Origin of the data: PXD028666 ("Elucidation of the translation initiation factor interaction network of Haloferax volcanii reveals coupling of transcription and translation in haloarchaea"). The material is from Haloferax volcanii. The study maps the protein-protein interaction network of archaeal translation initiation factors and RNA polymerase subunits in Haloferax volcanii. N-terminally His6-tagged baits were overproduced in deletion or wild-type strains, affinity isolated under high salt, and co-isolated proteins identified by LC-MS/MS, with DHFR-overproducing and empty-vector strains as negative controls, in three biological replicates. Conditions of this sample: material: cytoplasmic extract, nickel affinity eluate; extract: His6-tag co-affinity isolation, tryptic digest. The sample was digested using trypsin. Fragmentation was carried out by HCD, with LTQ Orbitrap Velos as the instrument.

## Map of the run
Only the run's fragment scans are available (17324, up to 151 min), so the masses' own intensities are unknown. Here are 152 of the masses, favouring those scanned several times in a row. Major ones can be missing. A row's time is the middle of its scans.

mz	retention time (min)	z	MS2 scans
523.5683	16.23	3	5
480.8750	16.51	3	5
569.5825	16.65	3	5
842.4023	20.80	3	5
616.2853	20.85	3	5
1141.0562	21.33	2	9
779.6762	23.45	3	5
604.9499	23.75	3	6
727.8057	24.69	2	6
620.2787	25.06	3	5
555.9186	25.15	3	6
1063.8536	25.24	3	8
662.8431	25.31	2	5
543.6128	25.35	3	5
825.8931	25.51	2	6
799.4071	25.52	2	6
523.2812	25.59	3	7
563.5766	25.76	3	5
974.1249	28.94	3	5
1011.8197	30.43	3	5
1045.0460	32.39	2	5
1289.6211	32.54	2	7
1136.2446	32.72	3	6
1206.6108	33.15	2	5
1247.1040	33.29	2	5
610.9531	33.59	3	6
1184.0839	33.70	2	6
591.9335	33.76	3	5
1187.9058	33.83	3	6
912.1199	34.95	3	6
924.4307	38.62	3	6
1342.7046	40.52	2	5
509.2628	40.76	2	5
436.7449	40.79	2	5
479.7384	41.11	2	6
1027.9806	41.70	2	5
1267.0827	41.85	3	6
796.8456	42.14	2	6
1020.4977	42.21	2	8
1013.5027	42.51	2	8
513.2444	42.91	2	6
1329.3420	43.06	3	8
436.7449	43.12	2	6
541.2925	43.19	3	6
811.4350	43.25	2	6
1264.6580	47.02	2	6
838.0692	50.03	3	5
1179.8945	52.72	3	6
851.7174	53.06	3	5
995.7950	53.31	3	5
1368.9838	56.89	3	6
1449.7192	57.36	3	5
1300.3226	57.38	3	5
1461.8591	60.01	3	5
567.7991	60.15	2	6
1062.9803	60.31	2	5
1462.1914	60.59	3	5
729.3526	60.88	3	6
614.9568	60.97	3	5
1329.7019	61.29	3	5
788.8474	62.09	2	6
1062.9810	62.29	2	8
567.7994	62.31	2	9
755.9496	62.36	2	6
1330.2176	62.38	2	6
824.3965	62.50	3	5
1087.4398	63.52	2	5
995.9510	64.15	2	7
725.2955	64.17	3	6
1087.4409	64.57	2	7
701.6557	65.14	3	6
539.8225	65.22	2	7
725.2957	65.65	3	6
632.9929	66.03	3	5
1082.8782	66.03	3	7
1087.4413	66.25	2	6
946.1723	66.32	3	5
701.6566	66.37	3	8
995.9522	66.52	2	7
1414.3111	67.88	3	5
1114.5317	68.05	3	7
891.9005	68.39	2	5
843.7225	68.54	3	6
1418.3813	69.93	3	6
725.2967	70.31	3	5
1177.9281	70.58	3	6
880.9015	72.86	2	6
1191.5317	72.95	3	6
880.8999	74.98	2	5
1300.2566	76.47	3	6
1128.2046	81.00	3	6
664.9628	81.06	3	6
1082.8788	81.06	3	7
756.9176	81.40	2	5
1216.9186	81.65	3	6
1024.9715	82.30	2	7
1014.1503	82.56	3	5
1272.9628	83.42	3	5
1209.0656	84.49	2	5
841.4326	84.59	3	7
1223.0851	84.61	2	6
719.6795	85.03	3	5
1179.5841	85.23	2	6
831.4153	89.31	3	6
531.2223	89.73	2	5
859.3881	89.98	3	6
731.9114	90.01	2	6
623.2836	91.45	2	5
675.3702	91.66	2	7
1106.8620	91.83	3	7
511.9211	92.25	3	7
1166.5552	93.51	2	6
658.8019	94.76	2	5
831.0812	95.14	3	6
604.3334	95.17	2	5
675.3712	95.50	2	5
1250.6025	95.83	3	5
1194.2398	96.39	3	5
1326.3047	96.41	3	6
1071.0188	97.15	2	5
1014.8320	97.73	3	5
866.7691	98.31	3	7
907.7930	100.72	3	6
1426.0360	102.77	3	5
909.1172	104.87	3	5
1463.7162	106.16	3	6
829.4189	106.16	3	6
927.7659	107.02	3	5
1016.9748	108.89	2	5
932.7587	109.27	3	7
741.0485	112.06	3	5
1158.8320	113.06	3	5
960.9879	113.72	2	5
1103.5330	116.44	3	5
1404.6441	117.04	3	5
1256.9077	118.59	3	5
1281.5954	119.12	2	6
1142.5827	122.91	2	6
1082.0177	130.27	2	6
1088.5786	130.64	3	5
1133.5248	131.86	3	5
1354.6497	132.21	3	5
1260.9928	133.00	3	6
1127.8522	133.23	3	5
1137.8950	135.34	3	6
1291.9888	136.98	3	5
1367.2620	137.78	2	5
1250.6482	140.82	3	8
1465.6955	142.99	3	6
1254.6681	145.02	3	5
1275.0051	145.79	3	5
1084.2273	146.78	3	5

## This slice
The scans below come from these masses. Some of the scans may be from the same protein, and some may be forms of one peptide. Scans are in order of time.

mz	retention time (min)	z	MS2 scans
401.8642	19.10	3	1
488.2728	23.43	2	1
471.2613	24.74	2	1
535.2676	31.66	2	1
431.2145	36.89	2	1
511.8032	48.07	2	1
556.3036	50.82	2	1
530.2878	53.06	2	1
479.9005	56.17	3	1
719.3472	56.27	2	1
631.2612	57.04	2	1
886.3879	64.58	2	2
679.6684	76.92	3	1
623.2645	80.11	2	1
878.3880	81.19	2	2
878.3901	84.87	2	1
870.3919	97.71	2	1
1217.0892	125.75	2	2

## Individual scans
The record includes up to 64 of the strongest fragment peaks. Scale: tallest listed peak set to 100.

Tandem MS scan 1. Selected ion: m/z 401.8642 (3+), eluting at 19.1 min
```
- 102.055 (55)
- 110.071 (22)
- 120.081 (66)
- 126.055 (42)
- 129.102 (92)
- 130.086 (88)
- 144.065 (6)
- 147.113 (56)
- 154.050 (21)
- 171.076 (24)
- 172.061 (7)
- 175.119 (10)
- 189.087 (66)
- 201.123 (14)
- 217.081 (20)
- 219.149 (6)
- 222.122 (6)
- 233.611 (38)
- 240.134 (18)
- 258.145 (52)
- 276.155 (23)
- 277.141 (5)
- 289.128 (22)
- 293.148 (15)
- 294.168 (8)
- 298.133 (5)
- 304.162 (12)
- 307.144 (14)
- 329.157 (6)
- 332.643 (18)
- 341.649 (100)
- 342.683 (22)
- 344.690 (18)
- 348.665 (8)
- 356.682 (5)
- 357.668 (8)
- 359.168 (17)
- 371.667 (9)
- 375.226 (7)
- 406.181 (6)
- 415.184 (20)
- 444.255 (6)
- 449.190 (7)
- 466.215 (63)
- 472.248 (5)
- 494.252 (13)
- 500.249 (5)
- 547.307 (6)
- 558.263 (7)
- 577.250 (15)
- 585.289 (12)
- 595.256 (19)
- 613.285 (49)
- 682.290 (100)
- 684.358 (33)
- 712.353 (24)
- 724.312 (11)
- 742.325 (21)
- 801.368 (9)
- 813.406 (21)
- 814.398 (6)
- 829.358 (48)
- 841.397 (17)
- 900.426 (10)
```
Marked peaks: 147.113: y1 +K, 276.155: y2 +E, 375.226: y3 +V, 494.252: y8^2, 217.081: b2 +SE, 682.290: b6, 341.649: b6^2, 829.358: b7 +F, 415.184: b7^2, 129.102: y1-H2O, 130.086: y1-NH3, 258.145: y2-H2O, 332.643: b6-H2O^2, 406.181: b7-H2O^2, 189.087: a2, 801.368: a7, 294.168: int(HR), 329.157: int(RGD), 466.215: int(HRGD), 102.055: imm. E, 110.071: imm. H, 120.081: imm. F
Best match: SEHRGDFVEK (99%)
Source protein: Heme-binding protein (JK351_12795, A0A8T5CGM3)

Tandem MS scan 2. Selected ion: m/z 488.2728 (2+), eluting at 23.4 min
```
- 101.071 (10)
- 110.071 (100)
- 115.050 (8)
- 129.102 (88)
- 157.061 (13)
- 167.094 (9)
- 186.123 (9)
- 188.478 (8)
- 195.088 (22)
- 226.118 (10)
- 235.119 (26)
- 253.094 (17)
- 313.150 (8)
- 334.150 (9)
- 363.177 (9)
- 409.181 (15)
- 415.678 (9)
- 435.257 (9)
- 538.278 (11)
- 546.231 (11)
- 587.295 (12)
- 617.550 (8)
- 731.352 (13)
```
Marked peaks: 587.295: b5, 129.102: y1-H2O
Best match: KETLDELK (60%)
Source protein: Chromosome partition protein Smc (smc, A0A6C0UP68), if the peptide is right

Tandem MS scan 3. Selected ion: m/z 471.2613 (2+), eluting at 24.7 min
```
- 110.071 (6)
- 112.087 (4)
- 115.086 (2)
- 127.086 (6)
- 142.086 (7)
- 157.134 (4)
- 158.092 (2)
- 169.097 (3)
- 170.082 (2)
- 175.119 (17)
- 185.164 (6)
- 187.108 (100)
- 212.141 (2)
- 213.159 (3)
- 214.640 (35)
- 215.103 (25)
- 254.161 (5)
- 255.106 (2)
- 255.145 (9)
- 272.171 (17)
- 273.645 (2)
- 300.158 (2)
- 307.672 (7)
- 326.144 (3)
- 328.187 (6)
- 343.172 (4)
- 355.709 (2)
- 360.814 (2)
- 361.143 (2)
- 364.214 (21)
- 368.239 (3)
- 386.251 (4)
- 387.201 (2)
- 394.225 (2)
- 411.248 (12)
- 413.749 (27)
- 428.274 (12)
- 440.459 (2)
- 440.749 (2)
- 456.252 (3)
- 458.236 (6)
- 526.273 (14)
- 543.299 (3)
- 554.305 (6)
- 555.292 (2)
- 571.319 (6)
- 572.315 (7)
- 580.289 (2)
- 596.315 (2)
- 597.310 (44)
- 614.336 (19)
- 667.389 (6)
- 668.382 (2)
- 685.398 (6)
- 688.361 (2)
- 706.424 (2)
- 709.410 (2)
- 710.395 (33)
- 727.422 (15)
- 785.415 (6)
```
Marked peaks: 175.119: y1 +R, 272.171: y2 +P, 428.274: y3 +R, 543.299: y4 +D, 614.336: y5 +A, 307.672: y5^2, 727.422: y6 +L, 364.214: y6^2, 413.749: y7^2 +V, 215.103: b2 +DV, 328.187: b3 +L, 158.092: y1-NH3, 254.161: y2-H2O, 255.145: y2-NH3, 411.248: y3-NH3, 526.273: y4-NH3, 597.310: y5-NH3, 709.410: y6-H2O, 710.395: y6-NH3, 187.108: a2, 185.164: int(VL-CO), 213.159: int(VL), 300.158: int(LAD), 343.172: int(ADR), 112.087: imm. R-NH3
Best match: DVLADRPR (99%)
Source protein: Heme-binding protein (JK351_12795, A0A8T5CGM3)

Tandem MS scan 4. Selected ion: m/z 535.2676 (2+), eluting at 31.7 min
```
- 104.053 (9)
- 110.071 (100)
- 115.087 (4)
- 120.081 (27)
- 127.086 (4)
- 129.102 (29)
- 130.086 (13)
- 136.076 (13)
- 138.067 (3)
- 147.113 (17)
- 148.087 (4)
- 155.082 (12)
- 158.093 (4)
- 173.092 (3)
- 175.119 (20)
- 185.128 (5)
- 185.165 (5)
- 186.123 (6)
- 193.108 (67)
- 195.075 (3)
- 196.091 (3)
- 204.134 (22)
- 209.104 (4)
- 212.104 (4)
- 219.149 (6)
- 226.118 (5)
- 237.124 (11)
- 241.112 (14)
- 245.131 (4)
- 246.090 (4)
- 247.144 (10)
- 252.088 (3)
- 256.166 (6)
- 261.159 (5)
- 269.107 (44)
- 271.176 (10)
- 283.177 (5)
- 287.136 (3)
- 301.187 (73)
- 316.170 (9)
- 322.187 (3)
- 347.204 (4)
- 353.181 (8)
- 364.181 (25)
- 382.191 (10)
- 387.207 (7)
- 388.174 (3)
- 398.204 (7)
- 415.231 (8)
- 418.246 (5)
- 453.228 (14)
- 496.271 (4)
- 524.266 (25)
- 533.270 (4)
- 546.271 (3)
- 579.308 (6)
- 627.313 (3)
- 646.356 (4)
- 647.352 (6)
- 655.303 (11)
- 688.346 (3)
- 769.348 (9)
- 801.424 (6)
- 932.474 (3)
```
Marked peaks: 147.113: y1 +K, 204.134: y2 +G, 301.187: y3 +P, 415.231: y4 +N, 546.271: y5 +M, 688.346: y7 +AA, 801.424: y8 +L, 932.474: y9 +M, 269.107: b2 +HM, 382.191: b3 +L, 453.228: b4 +A, 524.266: b5 +A, 655.303: b6 +M, 769.348: b7 +N, 129.102: y1-H2O, 130.086: y1-NH3, 186.123: y2-H2O, 283.177: y3-H2O, 398.204: y4-NH3, 364.181: b3-H2O, 241.112: a2, 496.271: a5, 627.313: a6, 127.086: int(PG-CO), 155.082: int(PG), 185.128: int(LA), 212.104: int(NP), 245.131: int(ML), 246.090: int(MN), 256.166: int(LAA), 316.170: int(MLA), 387.207: int(MLAA), 104.053: imm. M, 110.071: imm. H
Best match: HMLAAMNPGK (99%)
Source protein: Putative DNA 3'-5' helicase Rad25 (rad25, A0A6C0UW51)

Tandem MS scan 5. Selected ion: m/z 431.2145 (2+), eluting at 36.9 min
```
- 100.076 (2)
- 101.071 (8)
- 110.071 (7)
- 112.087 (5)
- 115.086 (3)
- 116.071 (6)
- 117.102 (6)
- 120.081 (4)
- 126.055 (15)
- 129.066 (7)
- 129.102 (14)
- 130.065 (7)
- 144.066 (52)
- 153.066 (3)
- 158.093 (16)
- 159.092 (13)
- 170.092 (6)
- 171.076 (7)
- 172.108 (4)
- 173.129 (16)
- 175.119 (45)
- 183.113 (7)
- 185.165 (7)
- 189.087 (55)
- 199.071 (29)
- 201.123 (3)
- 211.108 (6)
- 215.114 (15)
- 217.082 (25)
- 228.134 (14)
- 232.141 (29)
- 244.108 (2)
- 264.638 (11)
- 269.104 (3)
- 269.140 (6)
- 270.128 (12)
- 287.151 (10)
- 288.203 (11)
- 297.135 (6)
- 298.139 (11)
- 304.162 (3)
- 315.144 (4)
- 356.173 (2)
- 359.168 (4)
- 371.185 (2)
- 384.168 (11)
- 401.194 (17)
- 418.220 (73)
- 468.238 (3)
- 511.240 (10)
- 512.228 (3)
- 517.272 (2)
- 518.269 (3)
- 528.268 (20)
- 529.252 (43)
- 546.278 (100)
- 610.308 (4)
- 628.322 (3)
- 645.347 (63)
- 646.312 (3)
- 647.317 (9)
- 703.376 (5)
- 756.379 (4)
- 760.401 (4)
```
Marked peaks: 175.119: y1 +R, 232.141: y2 +G, 418.220: y3 +W, 546.278: y4 +Q, 645.347: y5 +V, 217.082: b2 +DT, 158.093: y1-NH3, 215.114: y2-NH3, 401.194: y3-NH3, 528.268: y4-H2O, 529.252: y4-NH3, 628.322: y5-NH3, 199.071: b2-H2O, 298.139: b3-H2O, 189.087: a2, 173.129: int(TV-CO), 183.113: int(TV-H2O), 201.123: int(TV), 228.134: int(VQ), 244.108: int(WG), 287.151: int(QW-CO), 315.144: int(QW), 101.071: imm. Q, 112.087: imm. R-NH3, 159.092: imm. W
Best match: DTVQWGR (99%)
Source protein: Heme-binding protein (JK351_12795, A0A8T5CGM3)

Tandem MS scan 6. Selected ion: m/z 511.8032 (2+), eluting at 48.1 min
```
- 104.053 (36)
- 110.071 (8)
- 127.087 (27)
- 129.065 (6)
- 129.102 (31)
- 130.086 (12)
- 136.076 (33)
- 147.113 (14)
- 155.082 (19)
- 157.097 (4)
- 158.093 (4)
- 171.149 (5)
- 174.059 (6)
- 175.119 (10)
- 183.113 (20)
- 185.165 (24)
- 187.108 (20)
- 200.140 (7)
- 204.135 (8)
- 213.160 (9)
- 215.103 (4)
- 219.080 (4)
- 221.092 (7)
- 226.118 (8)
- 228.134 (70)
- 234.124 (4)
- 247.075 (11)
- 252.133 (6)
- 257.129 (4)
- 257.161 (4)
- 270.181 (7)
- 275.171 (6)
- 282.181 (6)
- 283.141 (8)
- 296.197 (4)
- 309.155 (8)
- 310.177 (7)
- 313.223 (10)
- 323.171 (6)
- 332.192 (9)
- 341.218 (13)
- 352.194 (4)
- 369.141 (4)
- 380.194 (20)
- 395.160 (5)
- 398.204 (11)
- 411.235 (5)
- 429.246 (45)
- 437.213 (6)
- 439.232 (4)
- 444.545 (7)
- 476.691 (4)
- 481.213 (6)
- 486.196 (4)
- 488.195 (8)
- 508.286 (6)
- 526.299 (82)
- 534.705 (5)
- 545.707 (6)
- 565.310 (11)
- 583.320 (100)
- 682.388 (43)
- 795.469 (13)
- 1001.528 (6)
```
Marked peaks: 147.113: y1 +K, 204.135: y2 +G, 275.171: y3 +A, 332.192: y4 +G, 429.246: y5 +P, 526.299: y6 +P, 583.320: y7 +G, 682.388: y8 +V, 795.469: y9 +L, 129.065: b2 +AG, 228.134: b3 +V, 341.218: b4 +L, 129.102: y1-H2O, 130.086: y1-NH3, 187.108: y2-NH3, 257.161: y3-H2O, 200.140: a3, 313.223: a4, 127.087: int(GP-CO), 155.082: int(GP), 157.097: int(GV), 185.165: int(VL-CO), 213.160: int(VL), 226.118: int(PGA), 252.133: int(GPP), 270.181: int(GVL), 283.141: int(PGAG), 309.155: int(GPPG), 323.171: int(PPGA), 380.194: int(PPGAG)
Best match: AGVLVGPPGAGK (99%)
Source protein: Putative DNA 3'-5' helicase Rad25 (rad25, A0A6C0UW51)

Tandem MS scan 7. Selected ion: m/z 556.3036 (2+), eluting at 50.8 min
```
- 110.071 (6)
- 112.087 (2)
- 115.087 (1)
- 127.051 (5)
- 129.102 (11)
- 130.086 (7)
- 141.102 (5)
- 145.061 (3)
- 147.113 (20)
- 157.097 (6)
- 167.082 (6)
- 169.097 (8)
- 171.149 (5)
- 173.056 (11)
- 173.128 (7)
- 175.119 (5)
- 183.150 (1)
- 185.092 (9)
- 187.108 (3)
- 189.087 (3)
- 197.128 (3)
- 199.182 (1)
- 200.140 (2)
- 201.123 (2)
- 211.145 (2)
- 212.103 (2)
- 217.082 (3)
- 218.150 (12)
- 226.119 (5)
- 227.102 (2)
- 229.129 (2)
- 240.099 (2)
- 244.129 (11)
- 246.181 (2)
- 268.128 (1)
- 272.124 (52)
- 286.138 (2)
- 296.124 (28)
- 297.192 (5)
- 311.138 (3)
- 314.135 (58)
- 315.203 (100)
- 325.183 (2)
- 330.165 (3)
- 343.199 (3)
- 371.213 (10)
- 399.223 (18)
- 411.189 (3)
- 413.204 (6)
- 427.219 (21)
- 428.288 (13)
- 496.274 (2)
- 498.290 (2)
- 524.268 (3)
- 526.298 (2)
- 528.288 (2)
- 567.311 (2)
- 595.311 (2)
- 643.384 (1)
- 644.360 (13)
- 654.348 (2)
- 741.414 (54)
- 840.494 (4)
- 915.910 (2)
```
Marked peaks: 147.113: y1 +K, 218.150: y2 +A, 315.203: y3 +P, 428.288: y4 +I, 644.360: y6 +SE, 741.414: y7 +P, 371.213: y7^2, 173.056: b2 +GD, 272.124: b3 +V, 129.102: y1-H2O, 130.086: y1-NH3, 200.140: y2-H2O, 201.123: y2-NH3, 297.192: y3-H2O, 145.061: a2, 244.129: a3, 141.102: int(PA-CO), 157.097: int(PS-CO), 167.082: int(PS-H2O), 169.097: int(PA), 183.150: int(IP-CO), 185.092: int(PS), 189.087: int(SE-CO), 197.128: int(VP), 211.145: int(IP), 217.082: int(SE), 296.124: int(PSE-H2O), 314.135: int(PSE), 330.165: int(SEI), 413.204: int(VPSE), 427.219: int(PSEI), 524.268: int(PSEIP), 595.311: int(PSEIPA)
Best match: GDVVPSEIPAK (99%)
Source protein: Aldehyde dehydrogenase family protein (FQA18_03455, A0A558GDX4)

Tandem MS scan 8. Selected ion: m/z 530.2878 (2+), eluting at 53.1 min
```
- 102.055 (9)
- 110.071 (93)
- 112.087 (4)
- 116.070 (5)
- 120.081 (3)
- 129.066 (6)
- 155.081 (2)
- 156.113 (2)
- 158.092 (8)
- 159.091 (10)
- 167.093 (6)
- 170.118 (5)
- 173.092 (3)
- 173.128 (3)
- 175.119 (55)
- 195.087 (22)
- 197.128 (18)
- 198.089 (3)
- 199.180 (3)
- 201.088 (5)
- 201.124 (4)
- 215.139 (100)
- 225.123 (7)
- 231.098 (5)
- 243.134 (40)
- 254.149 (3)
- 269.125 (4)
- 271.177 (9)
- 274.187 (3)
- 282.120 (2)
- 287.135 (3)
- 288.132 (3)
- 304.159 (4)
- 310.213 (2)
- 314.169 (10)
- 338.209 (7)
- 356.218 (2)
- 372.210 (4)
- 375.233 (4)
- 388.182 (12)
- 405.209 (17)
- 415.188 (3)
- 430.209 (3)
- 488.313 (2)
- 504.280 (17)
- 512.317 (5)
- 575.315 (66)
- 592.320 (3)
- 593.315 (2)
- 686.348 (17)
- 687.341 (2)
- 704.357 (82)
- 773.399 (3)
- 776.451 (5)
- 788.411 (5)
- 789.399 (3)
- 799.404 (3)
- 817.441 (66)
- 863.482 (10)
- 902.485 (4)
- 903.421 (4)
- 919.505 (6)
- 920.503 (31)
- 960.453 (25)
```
Marked peaks: 175.119: y1 +R, 304.159: y2 +E, 405.209: y3 +T, 504.280: y4 +V, 575.315: y5 +A, 704.357: y6 +E, 817.441: y7 +I, 243.134: b2 +EI, 356.218: b3 +I, 158.092: y1-NH3, 287.135: y2-NH3, 388.182: y3-NH3, 686.348: y6-H2O, 225.123: b2-H2O, 338.209: b3-H2O, 102.055: a1, 215.139: a2, 173.092: int(EA-CO), 173.128: int(VT-CO), 201.088: int(EA), 201.124: int(VT), 231.098: int(TE), 314.169: int(IEA), 112.087: imm. R-NH3
Best match: EIIEAVTER (99%)
Source protein: Aldehyde dehydrogenase family protein (FQA18_03455, A0A558GDX4)

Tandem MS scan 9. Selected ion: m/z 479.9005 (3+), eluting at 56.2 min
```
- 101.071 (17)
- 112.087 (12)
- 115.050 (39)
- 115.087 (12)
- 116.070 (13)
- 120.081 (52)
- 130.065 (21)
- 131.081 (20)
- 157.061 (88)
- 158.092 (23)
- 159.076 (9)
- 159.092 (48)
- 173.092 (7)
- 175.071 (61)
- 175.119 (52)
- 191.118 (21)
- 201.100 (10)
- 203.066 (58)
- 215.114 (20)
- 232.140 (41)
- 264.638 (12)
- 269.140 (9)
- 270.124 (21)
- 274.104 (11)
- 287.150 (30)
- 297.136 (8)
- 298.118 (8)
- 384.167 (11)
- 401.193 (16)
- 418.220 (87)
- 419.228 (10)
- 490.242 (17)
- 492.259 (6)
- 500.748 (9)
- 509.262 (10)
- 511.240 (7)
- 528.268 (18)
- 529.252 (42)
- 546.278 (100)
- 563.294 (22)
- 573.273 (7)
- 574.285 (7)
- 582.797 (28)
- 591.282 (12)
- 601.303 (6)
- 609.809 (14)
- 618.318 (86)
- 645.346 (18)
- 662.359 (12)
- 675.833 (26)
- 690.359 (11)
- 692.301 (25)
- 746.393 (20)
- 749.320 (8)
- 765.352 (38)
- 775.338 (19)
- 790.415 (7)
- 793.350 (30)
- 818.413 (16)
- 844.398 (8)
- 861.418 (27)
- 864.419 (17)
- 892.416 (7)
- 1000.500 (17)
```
Compared with scan 5, the neutral mass is about 576.27 Da heavier. The peaks in common include that scan's y1, y2, y3, y4 and y5. Shifted by that mass: that scan's b2 to 793.350 (b7 here).
Marked peaks: 175.119: y1 +R, 232.140: y2 +G, 418.220: y3 +W, 546.278: y4 +Q, 645.346: y5 +V, 746.393: y6 +T, 861.418: y7 +D, 509.262: y8^2 +R, 582.797: y9^2 +F, 618.318: y10^2 +A, 675.833: y11^2 +D, 203.066: b2 +SD, 274.104: b3 +A, 692.301: b6 +FRD, 793.350: b7 +T, 892.416: b8 +V, 158.092: y1-NH3, 215.114: y2-NH3, 401.193: y3-NH3, 201.100: y3-NH3^2, 528.268: y4-H2O, 529.252: y4-NH3, 844.398: y7-NH3, 1000.500: y8-NH3, 500.748: y8-NH3^2, 574.285: y9-NH3^2, 609.809: y10-NH3^2, 775.338: b7-H2O, 175.071: a2, 765.352: a7, 864.419: a8, 490.242: int(DAFR), 101.071: imm. Q, 112.087: imm. R-NH3, 120.081: imm. F, 159.092: imm. W
Best match: SDAFRDTVQWGR (99%)
Source protein: Heme-binding protein (JK351_12795, A0A8T5CGM3)

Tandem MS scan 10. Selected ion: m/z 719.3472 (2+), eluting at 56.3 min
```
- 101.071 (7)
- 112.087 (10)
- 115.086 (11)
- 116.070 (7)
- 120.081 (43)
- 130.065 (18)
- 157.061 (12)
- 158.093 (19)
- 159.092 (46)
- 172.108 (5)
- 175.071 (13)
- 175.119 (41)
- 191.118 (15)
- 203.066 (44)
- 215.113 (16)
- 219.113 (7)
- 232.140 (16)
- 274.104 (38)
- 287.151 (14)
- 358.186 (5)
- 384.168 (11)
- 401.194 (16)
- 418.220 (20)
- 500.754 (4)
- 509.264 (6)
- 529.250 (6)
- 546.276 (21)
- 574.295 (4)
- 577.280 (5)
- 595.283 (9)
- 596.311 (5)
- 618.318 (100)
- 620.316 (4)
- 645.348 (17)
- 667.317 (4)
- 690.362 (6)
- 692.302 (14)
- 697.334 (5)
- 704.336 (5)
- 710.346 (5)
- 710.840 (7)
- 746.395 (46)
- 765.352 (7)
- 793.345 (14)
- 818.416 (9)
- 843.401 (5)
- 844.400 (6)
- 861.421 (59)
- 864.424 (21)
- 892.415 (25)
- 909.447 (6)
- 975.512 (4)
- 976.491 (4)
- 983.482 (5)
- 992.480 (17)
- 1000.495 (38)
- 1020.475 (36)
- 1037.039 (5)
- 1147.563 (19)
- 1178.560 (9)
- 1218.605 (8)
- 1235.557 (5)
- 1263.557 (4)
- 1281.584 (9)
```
The same neutral mass as scan 9, at another charge and at about the same time. The peaks in common include that scan's y2, y3, y4, y5, y6, y7, y8^2 and y10^2.
Marked peaks: 175.119: y1 +R, 232.140: y2 +G, 418.220: y3 +W, 546.276: y4 +Q, 645.348: y5 +V, 746.395: y6 +T, 861.421: y7 +D, 509.264: y8^2 +R, 618.318: y10^2 +AF, 203.066: b2 +SD, 274.104: b3 +A, 692.302: b6 +FRD, 793.345: b7 +T, 892.415: b8 +V, 1020.475: b9 +Q, 158.093: y1-NH3, 215.113: y2-NH3, 401.194: y3-NH3, 529.250: y4-NH3, 844.400: y7-NH3, 1000.495: y8-NH3, 500.754: y8-NH3^2, 1147.563: y9-NH3, 1218.605: y10-NH3, 667.317: y11-NH3^2, 175.071: a2, 765.352: a7, 864.424: a8, 992.480: a9, 710.346: precursor-H2O^2, 710.840: precursor-NH3^2, 191.118: int(AF-CO), 219.113: int(AF), 101.071: imm. Q, 112.087: imm. R-NH3, 120.081: imm. F, 159.092: imm. W
Best match: SDAFRDTVQWGR (99%)
Source protein: Heme-binding protein (JK351_12795, A0A8T5CGM3)

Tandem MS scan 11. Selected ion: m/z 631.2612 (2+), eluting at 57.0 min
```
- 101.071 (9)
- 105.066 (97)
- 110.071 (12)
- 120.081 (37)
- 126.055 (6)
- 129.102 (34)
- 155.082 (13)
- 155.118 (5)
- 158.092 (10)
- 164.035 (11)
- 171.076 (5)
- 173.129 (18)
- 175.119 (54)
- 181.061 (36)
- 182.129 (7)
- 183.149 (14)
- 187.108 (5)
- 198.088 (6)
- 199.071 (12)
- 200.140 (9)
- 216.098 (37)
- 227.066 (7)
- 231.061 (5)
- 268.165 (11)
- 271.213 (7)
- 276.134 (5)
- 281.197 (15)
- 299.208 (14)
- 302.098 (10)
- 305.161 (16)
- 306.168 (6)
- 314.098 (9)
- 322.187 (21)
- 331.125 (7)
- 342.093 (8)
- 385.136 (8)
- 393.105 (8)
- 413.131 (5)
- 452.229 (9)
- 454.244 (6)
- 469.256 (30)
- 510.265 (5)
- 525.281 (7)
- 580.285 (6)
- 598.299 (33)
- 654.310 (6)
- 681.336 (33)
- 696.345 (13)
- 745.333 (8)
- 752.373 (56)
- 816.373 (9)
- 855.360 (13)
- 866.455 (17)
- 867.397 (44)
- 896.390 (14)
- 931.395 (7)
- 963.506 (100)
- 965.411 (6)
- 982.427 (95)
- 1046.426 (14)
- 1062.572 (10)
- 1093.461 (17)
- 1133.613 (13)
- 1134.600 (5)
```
Marked peaks: 175.119: y1 +R, 322.187: y2 +F, 469.256: y3 +F, 598.299: y4 +E, 745.333: y5 +M(+15.99), 816.373: y6 +A, 931.395: y7 +D, 1046.426: y8 +D, 216.098: b2 +SQ, 331.125: b3 +D, 158.092: y1-NH3, 305.161: y2-NH3, 452.229: y3-NH3, 580.285: y4-H2O, 681.336: y5-CH4SO, 752.373: y6-CH4SO, 867.397: y7-CH4SO, 982.427: y8-CH4SO, 198.088: b2-H2O, 199.071: b2-NH3, 314.098: b3-NH3, 302.098: int(DDA), 101.071: imm. Q, 120.081: imm. F
Best match: SQDDAM(+15.99)EFFR (99%)
Source protein: Heme-binding protein (JK351_12795, A0A8T5CGM3)

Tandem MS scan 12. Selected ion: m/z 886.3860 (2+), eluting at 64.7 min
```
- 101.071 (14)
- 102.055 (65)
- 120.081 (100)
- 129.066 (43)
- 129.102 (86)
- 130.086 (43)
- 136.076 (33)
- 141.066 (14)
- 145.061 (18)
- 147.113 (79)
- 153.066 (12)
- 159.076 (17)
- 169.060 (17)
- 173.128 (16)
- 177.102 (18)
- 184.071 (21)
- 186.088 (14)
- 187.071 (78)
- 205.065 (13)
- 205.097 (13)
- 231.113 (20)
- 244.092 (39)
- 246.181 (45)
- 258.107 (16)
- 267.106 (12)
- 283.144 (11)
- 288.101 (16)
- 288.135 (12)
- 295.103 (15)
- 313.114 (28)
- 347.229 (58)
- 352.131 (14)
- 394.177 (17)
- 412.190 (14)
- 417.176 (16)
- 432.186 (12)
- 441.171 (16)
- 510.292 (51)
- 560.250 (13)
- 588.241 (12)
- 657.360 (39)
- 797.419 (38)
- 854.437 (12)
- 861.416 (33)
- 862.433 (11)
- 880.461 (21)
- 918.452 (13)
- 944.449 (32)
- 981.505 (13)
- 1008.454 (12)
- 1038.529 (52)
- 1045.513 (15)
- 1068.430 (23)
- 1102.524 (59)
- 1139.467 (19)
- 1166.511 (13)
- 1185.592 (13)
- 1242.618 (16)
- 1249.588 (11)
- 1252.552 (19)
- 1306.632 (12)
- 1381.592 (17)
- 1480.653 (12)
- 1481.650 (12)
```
Marked peaks: 147.113: y1 +K, 246.181: y2 +V, 347.229: y3 +T, 510.292: y4 +Y, 657.360: y5 +F, 861.416: y7 +GM(+15.99), 1008.454: y8 +M(+15.99), 1166.511: y10 +GT, 129.066: b2 +AG, 258.107: b3 +E, 129.102: y1-H2O, 130.086: y1-NH3, 797.419: y7-CH4SO, 944.449: y8-CH4SO, 1102.524: y10-CH4SO, 1249.588: y11-CH4SO, 441.171: b6-H2O, 588.241: b7-H2O, 101.071: a2, 244.092: int(GEG), 352.131: int(GM(+15.99)F), 102.055: imm. E, 120.081: imm. F, 136.076: imm. Y
Best match: AGEGSGFGTM(+15.99)GM(+15.99)FYTVK (99%)
Source protein: Heme-binding protein (JK351_12795, A0A8T5CGM3)

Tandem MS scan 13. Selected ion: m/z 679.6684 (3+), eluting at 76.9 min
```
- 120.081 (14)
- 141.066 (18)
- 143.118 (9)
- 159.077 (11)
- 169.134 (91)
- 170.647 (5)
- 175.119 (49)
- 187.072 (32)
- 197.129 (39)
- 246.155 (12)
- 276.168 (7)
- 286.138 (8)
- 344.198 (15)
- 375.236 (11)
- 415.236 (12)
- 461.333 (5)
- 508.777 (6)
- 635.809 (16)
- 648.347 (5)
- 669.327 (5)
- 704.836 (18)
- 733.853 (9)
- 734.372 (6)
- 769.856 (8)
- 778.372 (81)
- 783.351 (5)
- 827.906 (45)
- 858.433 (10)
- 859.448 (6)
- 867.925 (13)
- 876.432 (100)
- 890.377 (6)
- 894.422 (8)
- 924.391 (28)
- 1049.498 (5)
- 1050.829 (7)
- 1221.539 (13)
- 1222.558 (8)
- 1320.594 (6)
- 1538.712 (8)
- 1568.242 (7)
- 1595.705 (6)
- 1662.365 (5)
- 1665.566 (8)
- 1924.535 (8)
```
Marked peaks: none made
Best match: unidentified

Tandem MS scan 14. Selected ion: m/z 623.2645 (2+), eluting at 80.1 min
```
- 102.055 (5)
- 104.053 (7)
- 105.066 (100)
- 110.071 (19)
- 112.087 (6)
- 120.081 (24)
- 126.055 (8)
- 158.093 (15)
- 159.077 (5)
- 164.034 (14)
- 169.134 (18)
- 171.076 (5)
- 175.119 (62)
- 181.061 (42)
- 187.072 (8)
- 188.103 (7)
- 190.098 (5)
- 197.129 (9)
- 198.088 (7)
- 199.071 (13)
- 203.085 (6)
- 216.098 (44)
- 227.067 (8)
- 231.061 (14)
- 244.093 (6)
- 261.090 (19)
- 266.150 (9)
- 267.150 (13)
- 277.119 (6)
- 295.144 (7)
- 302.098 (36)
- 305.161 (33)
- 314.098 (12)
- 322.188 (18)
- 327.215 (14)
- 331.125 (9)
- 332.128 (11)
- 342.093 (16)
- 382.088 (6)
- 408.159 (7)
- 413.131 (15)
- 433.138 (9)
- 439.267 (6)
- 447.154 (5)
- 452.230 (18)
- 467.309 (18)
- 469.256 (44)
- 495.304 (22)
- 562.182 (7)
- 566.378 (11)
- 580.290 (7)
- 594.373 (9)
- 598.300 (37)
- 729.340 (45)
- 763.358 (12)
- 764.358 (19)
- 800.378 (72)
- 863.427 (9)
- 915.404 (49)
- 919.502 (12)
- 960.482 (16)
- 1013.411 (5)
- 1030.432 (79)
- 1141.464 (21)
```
Compared with scan 11, this peptide measures about 15.99 Da lighter. Recurring here: that scan's b2, b3, y1, y2, y3 and y4. Moved by the same mass: that scan's y5 to 729.340, y6 to 800.378, y7 to 915.404, y8 to 1030.432.
Marked peaks: 175.119: y1 +R, 322.188: y2 +F, 469.256: y3 +F, 598.300: y4 +E, 729.340: y5 +M, 800.378: y6 +A, 915.404: y7 +D, 1030.432: y8 +D, 216.098: b2 +SQ, 331.125: b3 +D, 158.093: y1-NH3, 305.161: y2-NH3, 452.230: y3-NH3, 580.290: y4-H2O, 1013.411: y8-NH3, 1141.464: y9-NH3, 198.088: b2-H2O, 199.071: b2-NH3, 314.098: b3-NH3, 188.103: a2, 159.077: int(DA-CO), 187.072: int(DA), 203.085: int(AM), 231.061: int(DD), 244.093: int(QD), 261.090: int(ME), 267.150: int(FF-CO), 277.119: int(EF), 295.144: int(FF), 302.098: int(DDA), 332.128: int(AME), 408.159: int(MEF), 433.138: int(DDAM), 447.154: int(DAME), 102.055: imm. E, 104.053: imm. M, 112.087: imm. R-NH3, 120.081: imm. F
Best match: SQDDAMEFFR (99%)
Source protein: Heme-binding protein (JK351_12795, A0A8T5CGM3)

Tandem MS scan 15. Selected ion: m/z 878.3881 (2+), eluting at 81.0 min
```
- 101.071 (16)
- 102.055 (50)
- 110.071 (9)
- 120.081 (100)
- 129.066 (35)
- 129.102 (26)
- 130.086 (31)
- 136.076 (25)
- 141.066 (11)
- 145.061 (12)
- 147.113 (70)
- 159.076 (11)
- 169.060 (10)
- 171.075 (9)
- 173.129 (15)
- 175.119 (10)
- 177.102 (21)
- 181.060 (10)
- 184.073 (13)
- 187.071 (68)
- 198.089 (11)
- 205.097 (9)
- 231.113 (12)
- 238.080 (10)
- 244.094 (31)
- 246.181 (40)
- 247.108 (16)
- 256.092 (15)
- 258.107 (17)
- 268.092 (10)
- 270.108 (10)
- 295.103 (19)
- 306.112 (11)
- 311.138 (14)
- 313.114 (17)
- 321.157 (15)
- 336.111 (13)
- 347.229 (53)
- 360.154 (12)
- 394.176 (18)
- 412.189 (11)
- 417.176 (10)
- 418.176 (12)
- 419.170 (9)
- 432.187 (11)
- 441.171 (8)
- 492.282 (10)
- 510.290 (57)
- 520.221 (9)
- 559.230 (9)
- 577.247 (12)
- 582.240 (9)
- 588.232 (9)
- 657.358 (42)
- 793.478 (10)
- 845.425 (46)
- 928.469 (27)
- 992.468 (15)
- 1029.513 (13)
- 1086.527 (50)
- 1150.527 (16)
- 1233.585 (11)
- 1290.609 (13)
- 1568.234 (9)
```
Against scan 12, this peptide measures about 16.00 Da lighter. Shared peaks include scan 12's b2, b3, y1, y2, y3, y4 and y5. Moved by the same mass: that scan's y7 to 845.425, y8 to 992.468, y10 to 1150.527.
Marked peaks: 147.113: y1 +K, 246.181: y2 +V, 347.229: y3 +T, 510.290: y4 +Y, 657.358: y5 +F, 845.425: y7 +GM, 992.468: y8 +M(+15.99), 1150.527: y10 +GT, 129.066: b2 +AG, 258.107: b3 +E, 129.102: y1-H2O, 130.086: y1-NH3, 492.282: y4-H2O, 1029.513: y9-CH4SO, 1086.527: y10-CH4SO, 441.171: b6-H2O, 101.071: a2, 141.066: int(GT-H2O), 145.061: int(GS), 159.076: int(GT), 169.060: int(GE-H2O), 177.102: int(GF-CO), 187.071: int(GE), 205.097: int(GF), 244.094: int(GEG), 306.112: int(GTM(+15.99)), 311.138: int(FY), 394.176: int(FYT-H2O), 412.189: int(FYT), 102.055: imm. E, 120.081: imm. F, 136.076: imm. Y
Best match: AGEGSGFGTM(+15.99)GMFYTVK (99%)
Source protein: Heme-binding protein (JK351_12795, A0A8T5CGM3)

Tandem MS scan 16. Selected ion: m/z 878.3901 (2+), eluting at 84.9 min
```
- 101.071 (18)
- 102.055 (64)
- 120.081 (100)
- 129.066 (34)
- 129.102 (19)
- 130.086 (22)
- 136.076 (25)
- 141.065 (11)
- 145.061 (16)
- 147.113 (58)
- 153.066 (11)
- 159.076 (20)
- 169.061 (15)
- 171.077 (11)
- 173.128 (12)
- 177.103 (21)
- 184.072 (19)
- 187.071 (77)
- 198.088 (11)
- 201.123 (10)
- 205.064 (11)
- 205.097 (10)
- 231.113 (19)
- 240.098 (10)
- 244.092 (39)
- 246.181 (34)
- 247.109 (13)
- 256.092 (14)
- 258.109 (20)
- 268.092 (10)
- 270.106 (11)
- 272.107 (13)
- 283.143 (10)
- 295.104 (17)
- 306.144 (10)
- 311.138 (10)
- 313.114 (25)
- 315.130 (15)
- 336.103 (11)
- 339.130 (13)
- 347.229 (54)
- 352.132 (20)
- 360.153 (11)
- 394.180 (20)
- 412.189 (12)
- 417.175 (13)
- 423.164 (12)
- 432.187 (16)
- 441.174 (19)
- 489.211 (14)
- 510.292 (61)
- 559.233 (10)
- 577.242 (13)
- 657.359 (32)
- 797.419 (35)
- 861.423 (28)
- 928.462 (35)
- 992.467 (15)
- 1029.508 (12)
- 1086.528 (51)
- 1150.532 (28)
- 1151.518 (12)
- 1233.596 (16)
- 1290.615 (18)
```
Same precursor as scan 15, but 4 min later. A modification may sit on another residue here, which would move the fragments between the two sites. Recurring here: that scan's b3, y1, y2, y3, y4, y5, y8 and y10.
Marked peaks: 147.113: y1 +K, 246.181: y2 +V, 347.229: y3 +T, 510.292: y4 +Y, 657.359: y5 +F, 861.423: y7 +GM(+15.99), 992.467: y8 +M, 1150.532: y10 +GT, 129.066: b2 +AG, 258.109: b3 +E, 315.130: b4 +G, 129.102: y1-H2O, 130.086: y1-NH3, 797.419: y7-CH4SO, 928.462: y8-CH4SO, 1029.508: y9-CH4SO, 1086.528: y10-CH4SO, 1233.596: y11-CH4SO, 1290.615: y12-CH4SO, 240.098: b3-H2O, 441.174: b6-H2O, 101.071: a2, 244.092: int(GEG), 306.144: int(FGT), 336.103: int(MGM(+15.99)), 352.132: int(GM(+15.99)F), 394.180: int(FYT-H2O), 412.189: int(FYT), 102.055: imm. E, 120.081: imm. F, 136.076: imm. Y
Best match: AGEGSGFGTMGM(+15.99)FYTVK (95%) / AGEGSGFGTM(+15.99)GMFYTVK (5%)
The site of the modification is ambiguous.
Source protein: Heme-binding protein (JK351_12795, A0A8T5CGM3)

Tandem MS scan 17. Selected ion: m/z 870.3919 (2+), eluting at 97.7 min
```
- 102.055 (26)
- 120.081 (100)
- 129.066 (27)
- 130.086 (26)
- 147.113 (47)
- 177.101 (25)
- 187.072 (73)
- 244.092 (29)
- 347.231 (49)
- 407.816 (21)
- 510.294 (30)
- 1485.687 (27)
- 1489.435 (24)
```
Relative to scan 15, the neutral mass is about 15.99 Da lighter. The peaks in common include scan 15's b2, y1, y3 and y4.
Marked peaks: 147.113: y1 +K, 347.231: y3 +TV, 510.294: y4 +Y, 129.066: b2 +AG, 130.086: y1-NH3, 187.072: int(GE), 244.092: int(GEG), 102.055: imm. E, 120.081: imm. F
Best match: AGEGSGFGTMGMFYTVK (90%)
Source protein: Heme-binding protein (JK351_12795, A0A8T5CGM3)

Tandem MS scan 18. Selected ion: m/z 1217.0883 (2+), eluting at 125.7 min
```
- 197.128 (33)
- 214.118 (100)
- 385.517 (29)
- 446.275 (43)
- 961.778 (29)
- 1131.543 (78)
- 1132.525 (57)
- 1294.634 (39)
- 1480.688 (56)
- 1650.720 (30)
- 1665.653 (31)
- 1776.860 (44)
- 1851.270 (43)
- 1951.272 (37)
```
Marked peaks: 446.275: y4, 1131.543: y10, 1480.688: y12 +WY, 214.118: b2 +VN, 197.128: int(PV)
Best match: VNVETDPVVWYPTEWGDLASR (60%)
Source protein: Putative DNA 3'-5' helicase Rad25 (rad25, A0A6C0UW51), if the peptide is right

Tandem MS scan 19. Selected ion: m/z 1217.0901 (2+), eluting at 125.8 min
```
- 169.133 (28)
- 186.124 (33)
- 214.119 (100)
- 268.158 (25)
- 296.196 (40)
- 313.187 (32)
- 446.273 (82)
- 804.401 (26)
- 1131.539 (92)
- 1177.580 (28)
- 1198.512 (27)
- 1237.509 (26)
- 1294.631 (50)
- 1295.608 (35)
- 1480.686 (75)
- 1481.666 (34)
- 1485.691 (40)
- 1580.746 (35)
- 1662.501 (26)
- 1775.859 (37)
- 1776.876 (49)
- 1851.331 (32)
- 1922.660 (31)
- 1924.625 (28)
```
Marked peaks: 446.273: y4, 804.401: y7 +WGD, 1131.539: y10 +PTE, 1480.686: y12 +WY, 214.119: b2 +VN, 313.187: b3 +V, 186.124: a2, 296.196: int(PVV)
Best match: VNVETDPVVWYPTEWGDLASR (90%)
Source protein: Putative DNA 3'-5' helicase Rad25 (rad25, A0A6C0UW51)

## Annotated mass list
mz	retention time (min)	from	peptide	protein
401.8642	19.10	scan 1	SEHRGDFVEK	Heme-binding protein (A0A8T5CGM3)
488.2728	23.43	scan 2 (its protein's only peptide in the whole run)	KETLDELK (uncertain)	smc, if the peptide is right (rests on one peptide)
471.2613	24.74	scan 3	DVLADRPR	Heme-binding protein (A0A8T5CGM3)
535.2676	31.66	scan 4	HMLAAMNPGK	rad25
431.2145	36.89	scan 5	DTVQWGR	Heme-binding protein (A0A8T5CGM3)
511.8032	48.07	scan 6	AGVLVGPPGAGK	rad25
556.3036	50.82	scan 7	GDVVPSEIPAK	Aldehyde dehydrogenase family protein (A0A558GDX4)
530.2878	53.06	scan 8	EIIEAVTER	Aldehyde dehydrogenase family protein (A0A558GDX4)
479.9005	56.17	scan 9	SDAFRDTVQWGR	Heme-binding protein (A0A8T5CGM3)
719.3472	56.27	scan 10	SDAFRDTVQWGR	Heme-binding protein (A0A8T5CGM3)
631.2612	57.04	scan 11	SQDDAM(+15.99)EFFR	Heme-binding protein (A0A8T5CGM3)
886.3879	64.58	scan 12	AGEGSGFGTM(+15.99)GM(+15.99)FYTVK	Heme-binding protein (A0A8T5CGM3)
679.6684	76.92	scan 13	unknown	-
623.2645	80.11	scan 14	SQDDAMEFFR	Heme-binding protein (A0A8T5CGM3)
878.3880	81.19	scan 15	AGEGSGFGTM(+15.99)GMFYTVK	Heme-binding protein (A0A8T5CGM3)
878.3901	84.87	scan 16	AGEGSGFGTMGM(+15.99)FYTVK (site uncertain)	Heme-binding protein (A0A8T5CGM3)
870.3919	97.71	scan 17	AGEGSGFGTMGMFYTVK	Heme-binding protein (A0A8T5CGM3)
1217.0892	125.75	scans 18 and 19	VNVETDPVVWYPTEWGDLASR	rad25

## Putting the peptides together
- Scans 1, 3, 5, 9, 10, 11, 12, 14, 15, 16 and 17: 6 peptides of Heme-binding protein (JK351_12795, A0A8T5CGM3). These scans cover residues 404-430 and 467-496 of its 501 residues.
- Scans 4, 6 and 19: 3 peptides of Putative DNA 3'-5' helicase Rad25 (rad25, A0A6C0UW51). These scans cover residues 106-126, 319-330 and 503-512 of its 695 residues. Scan 18 may belong here too.
- Scans 7 and 8: 2 peptides of Aldehyde dehydrogenase family protein (FQA18_03455, A0A558GDX4). These scans cover residues 123-133 and 473-481 of its 508 residues.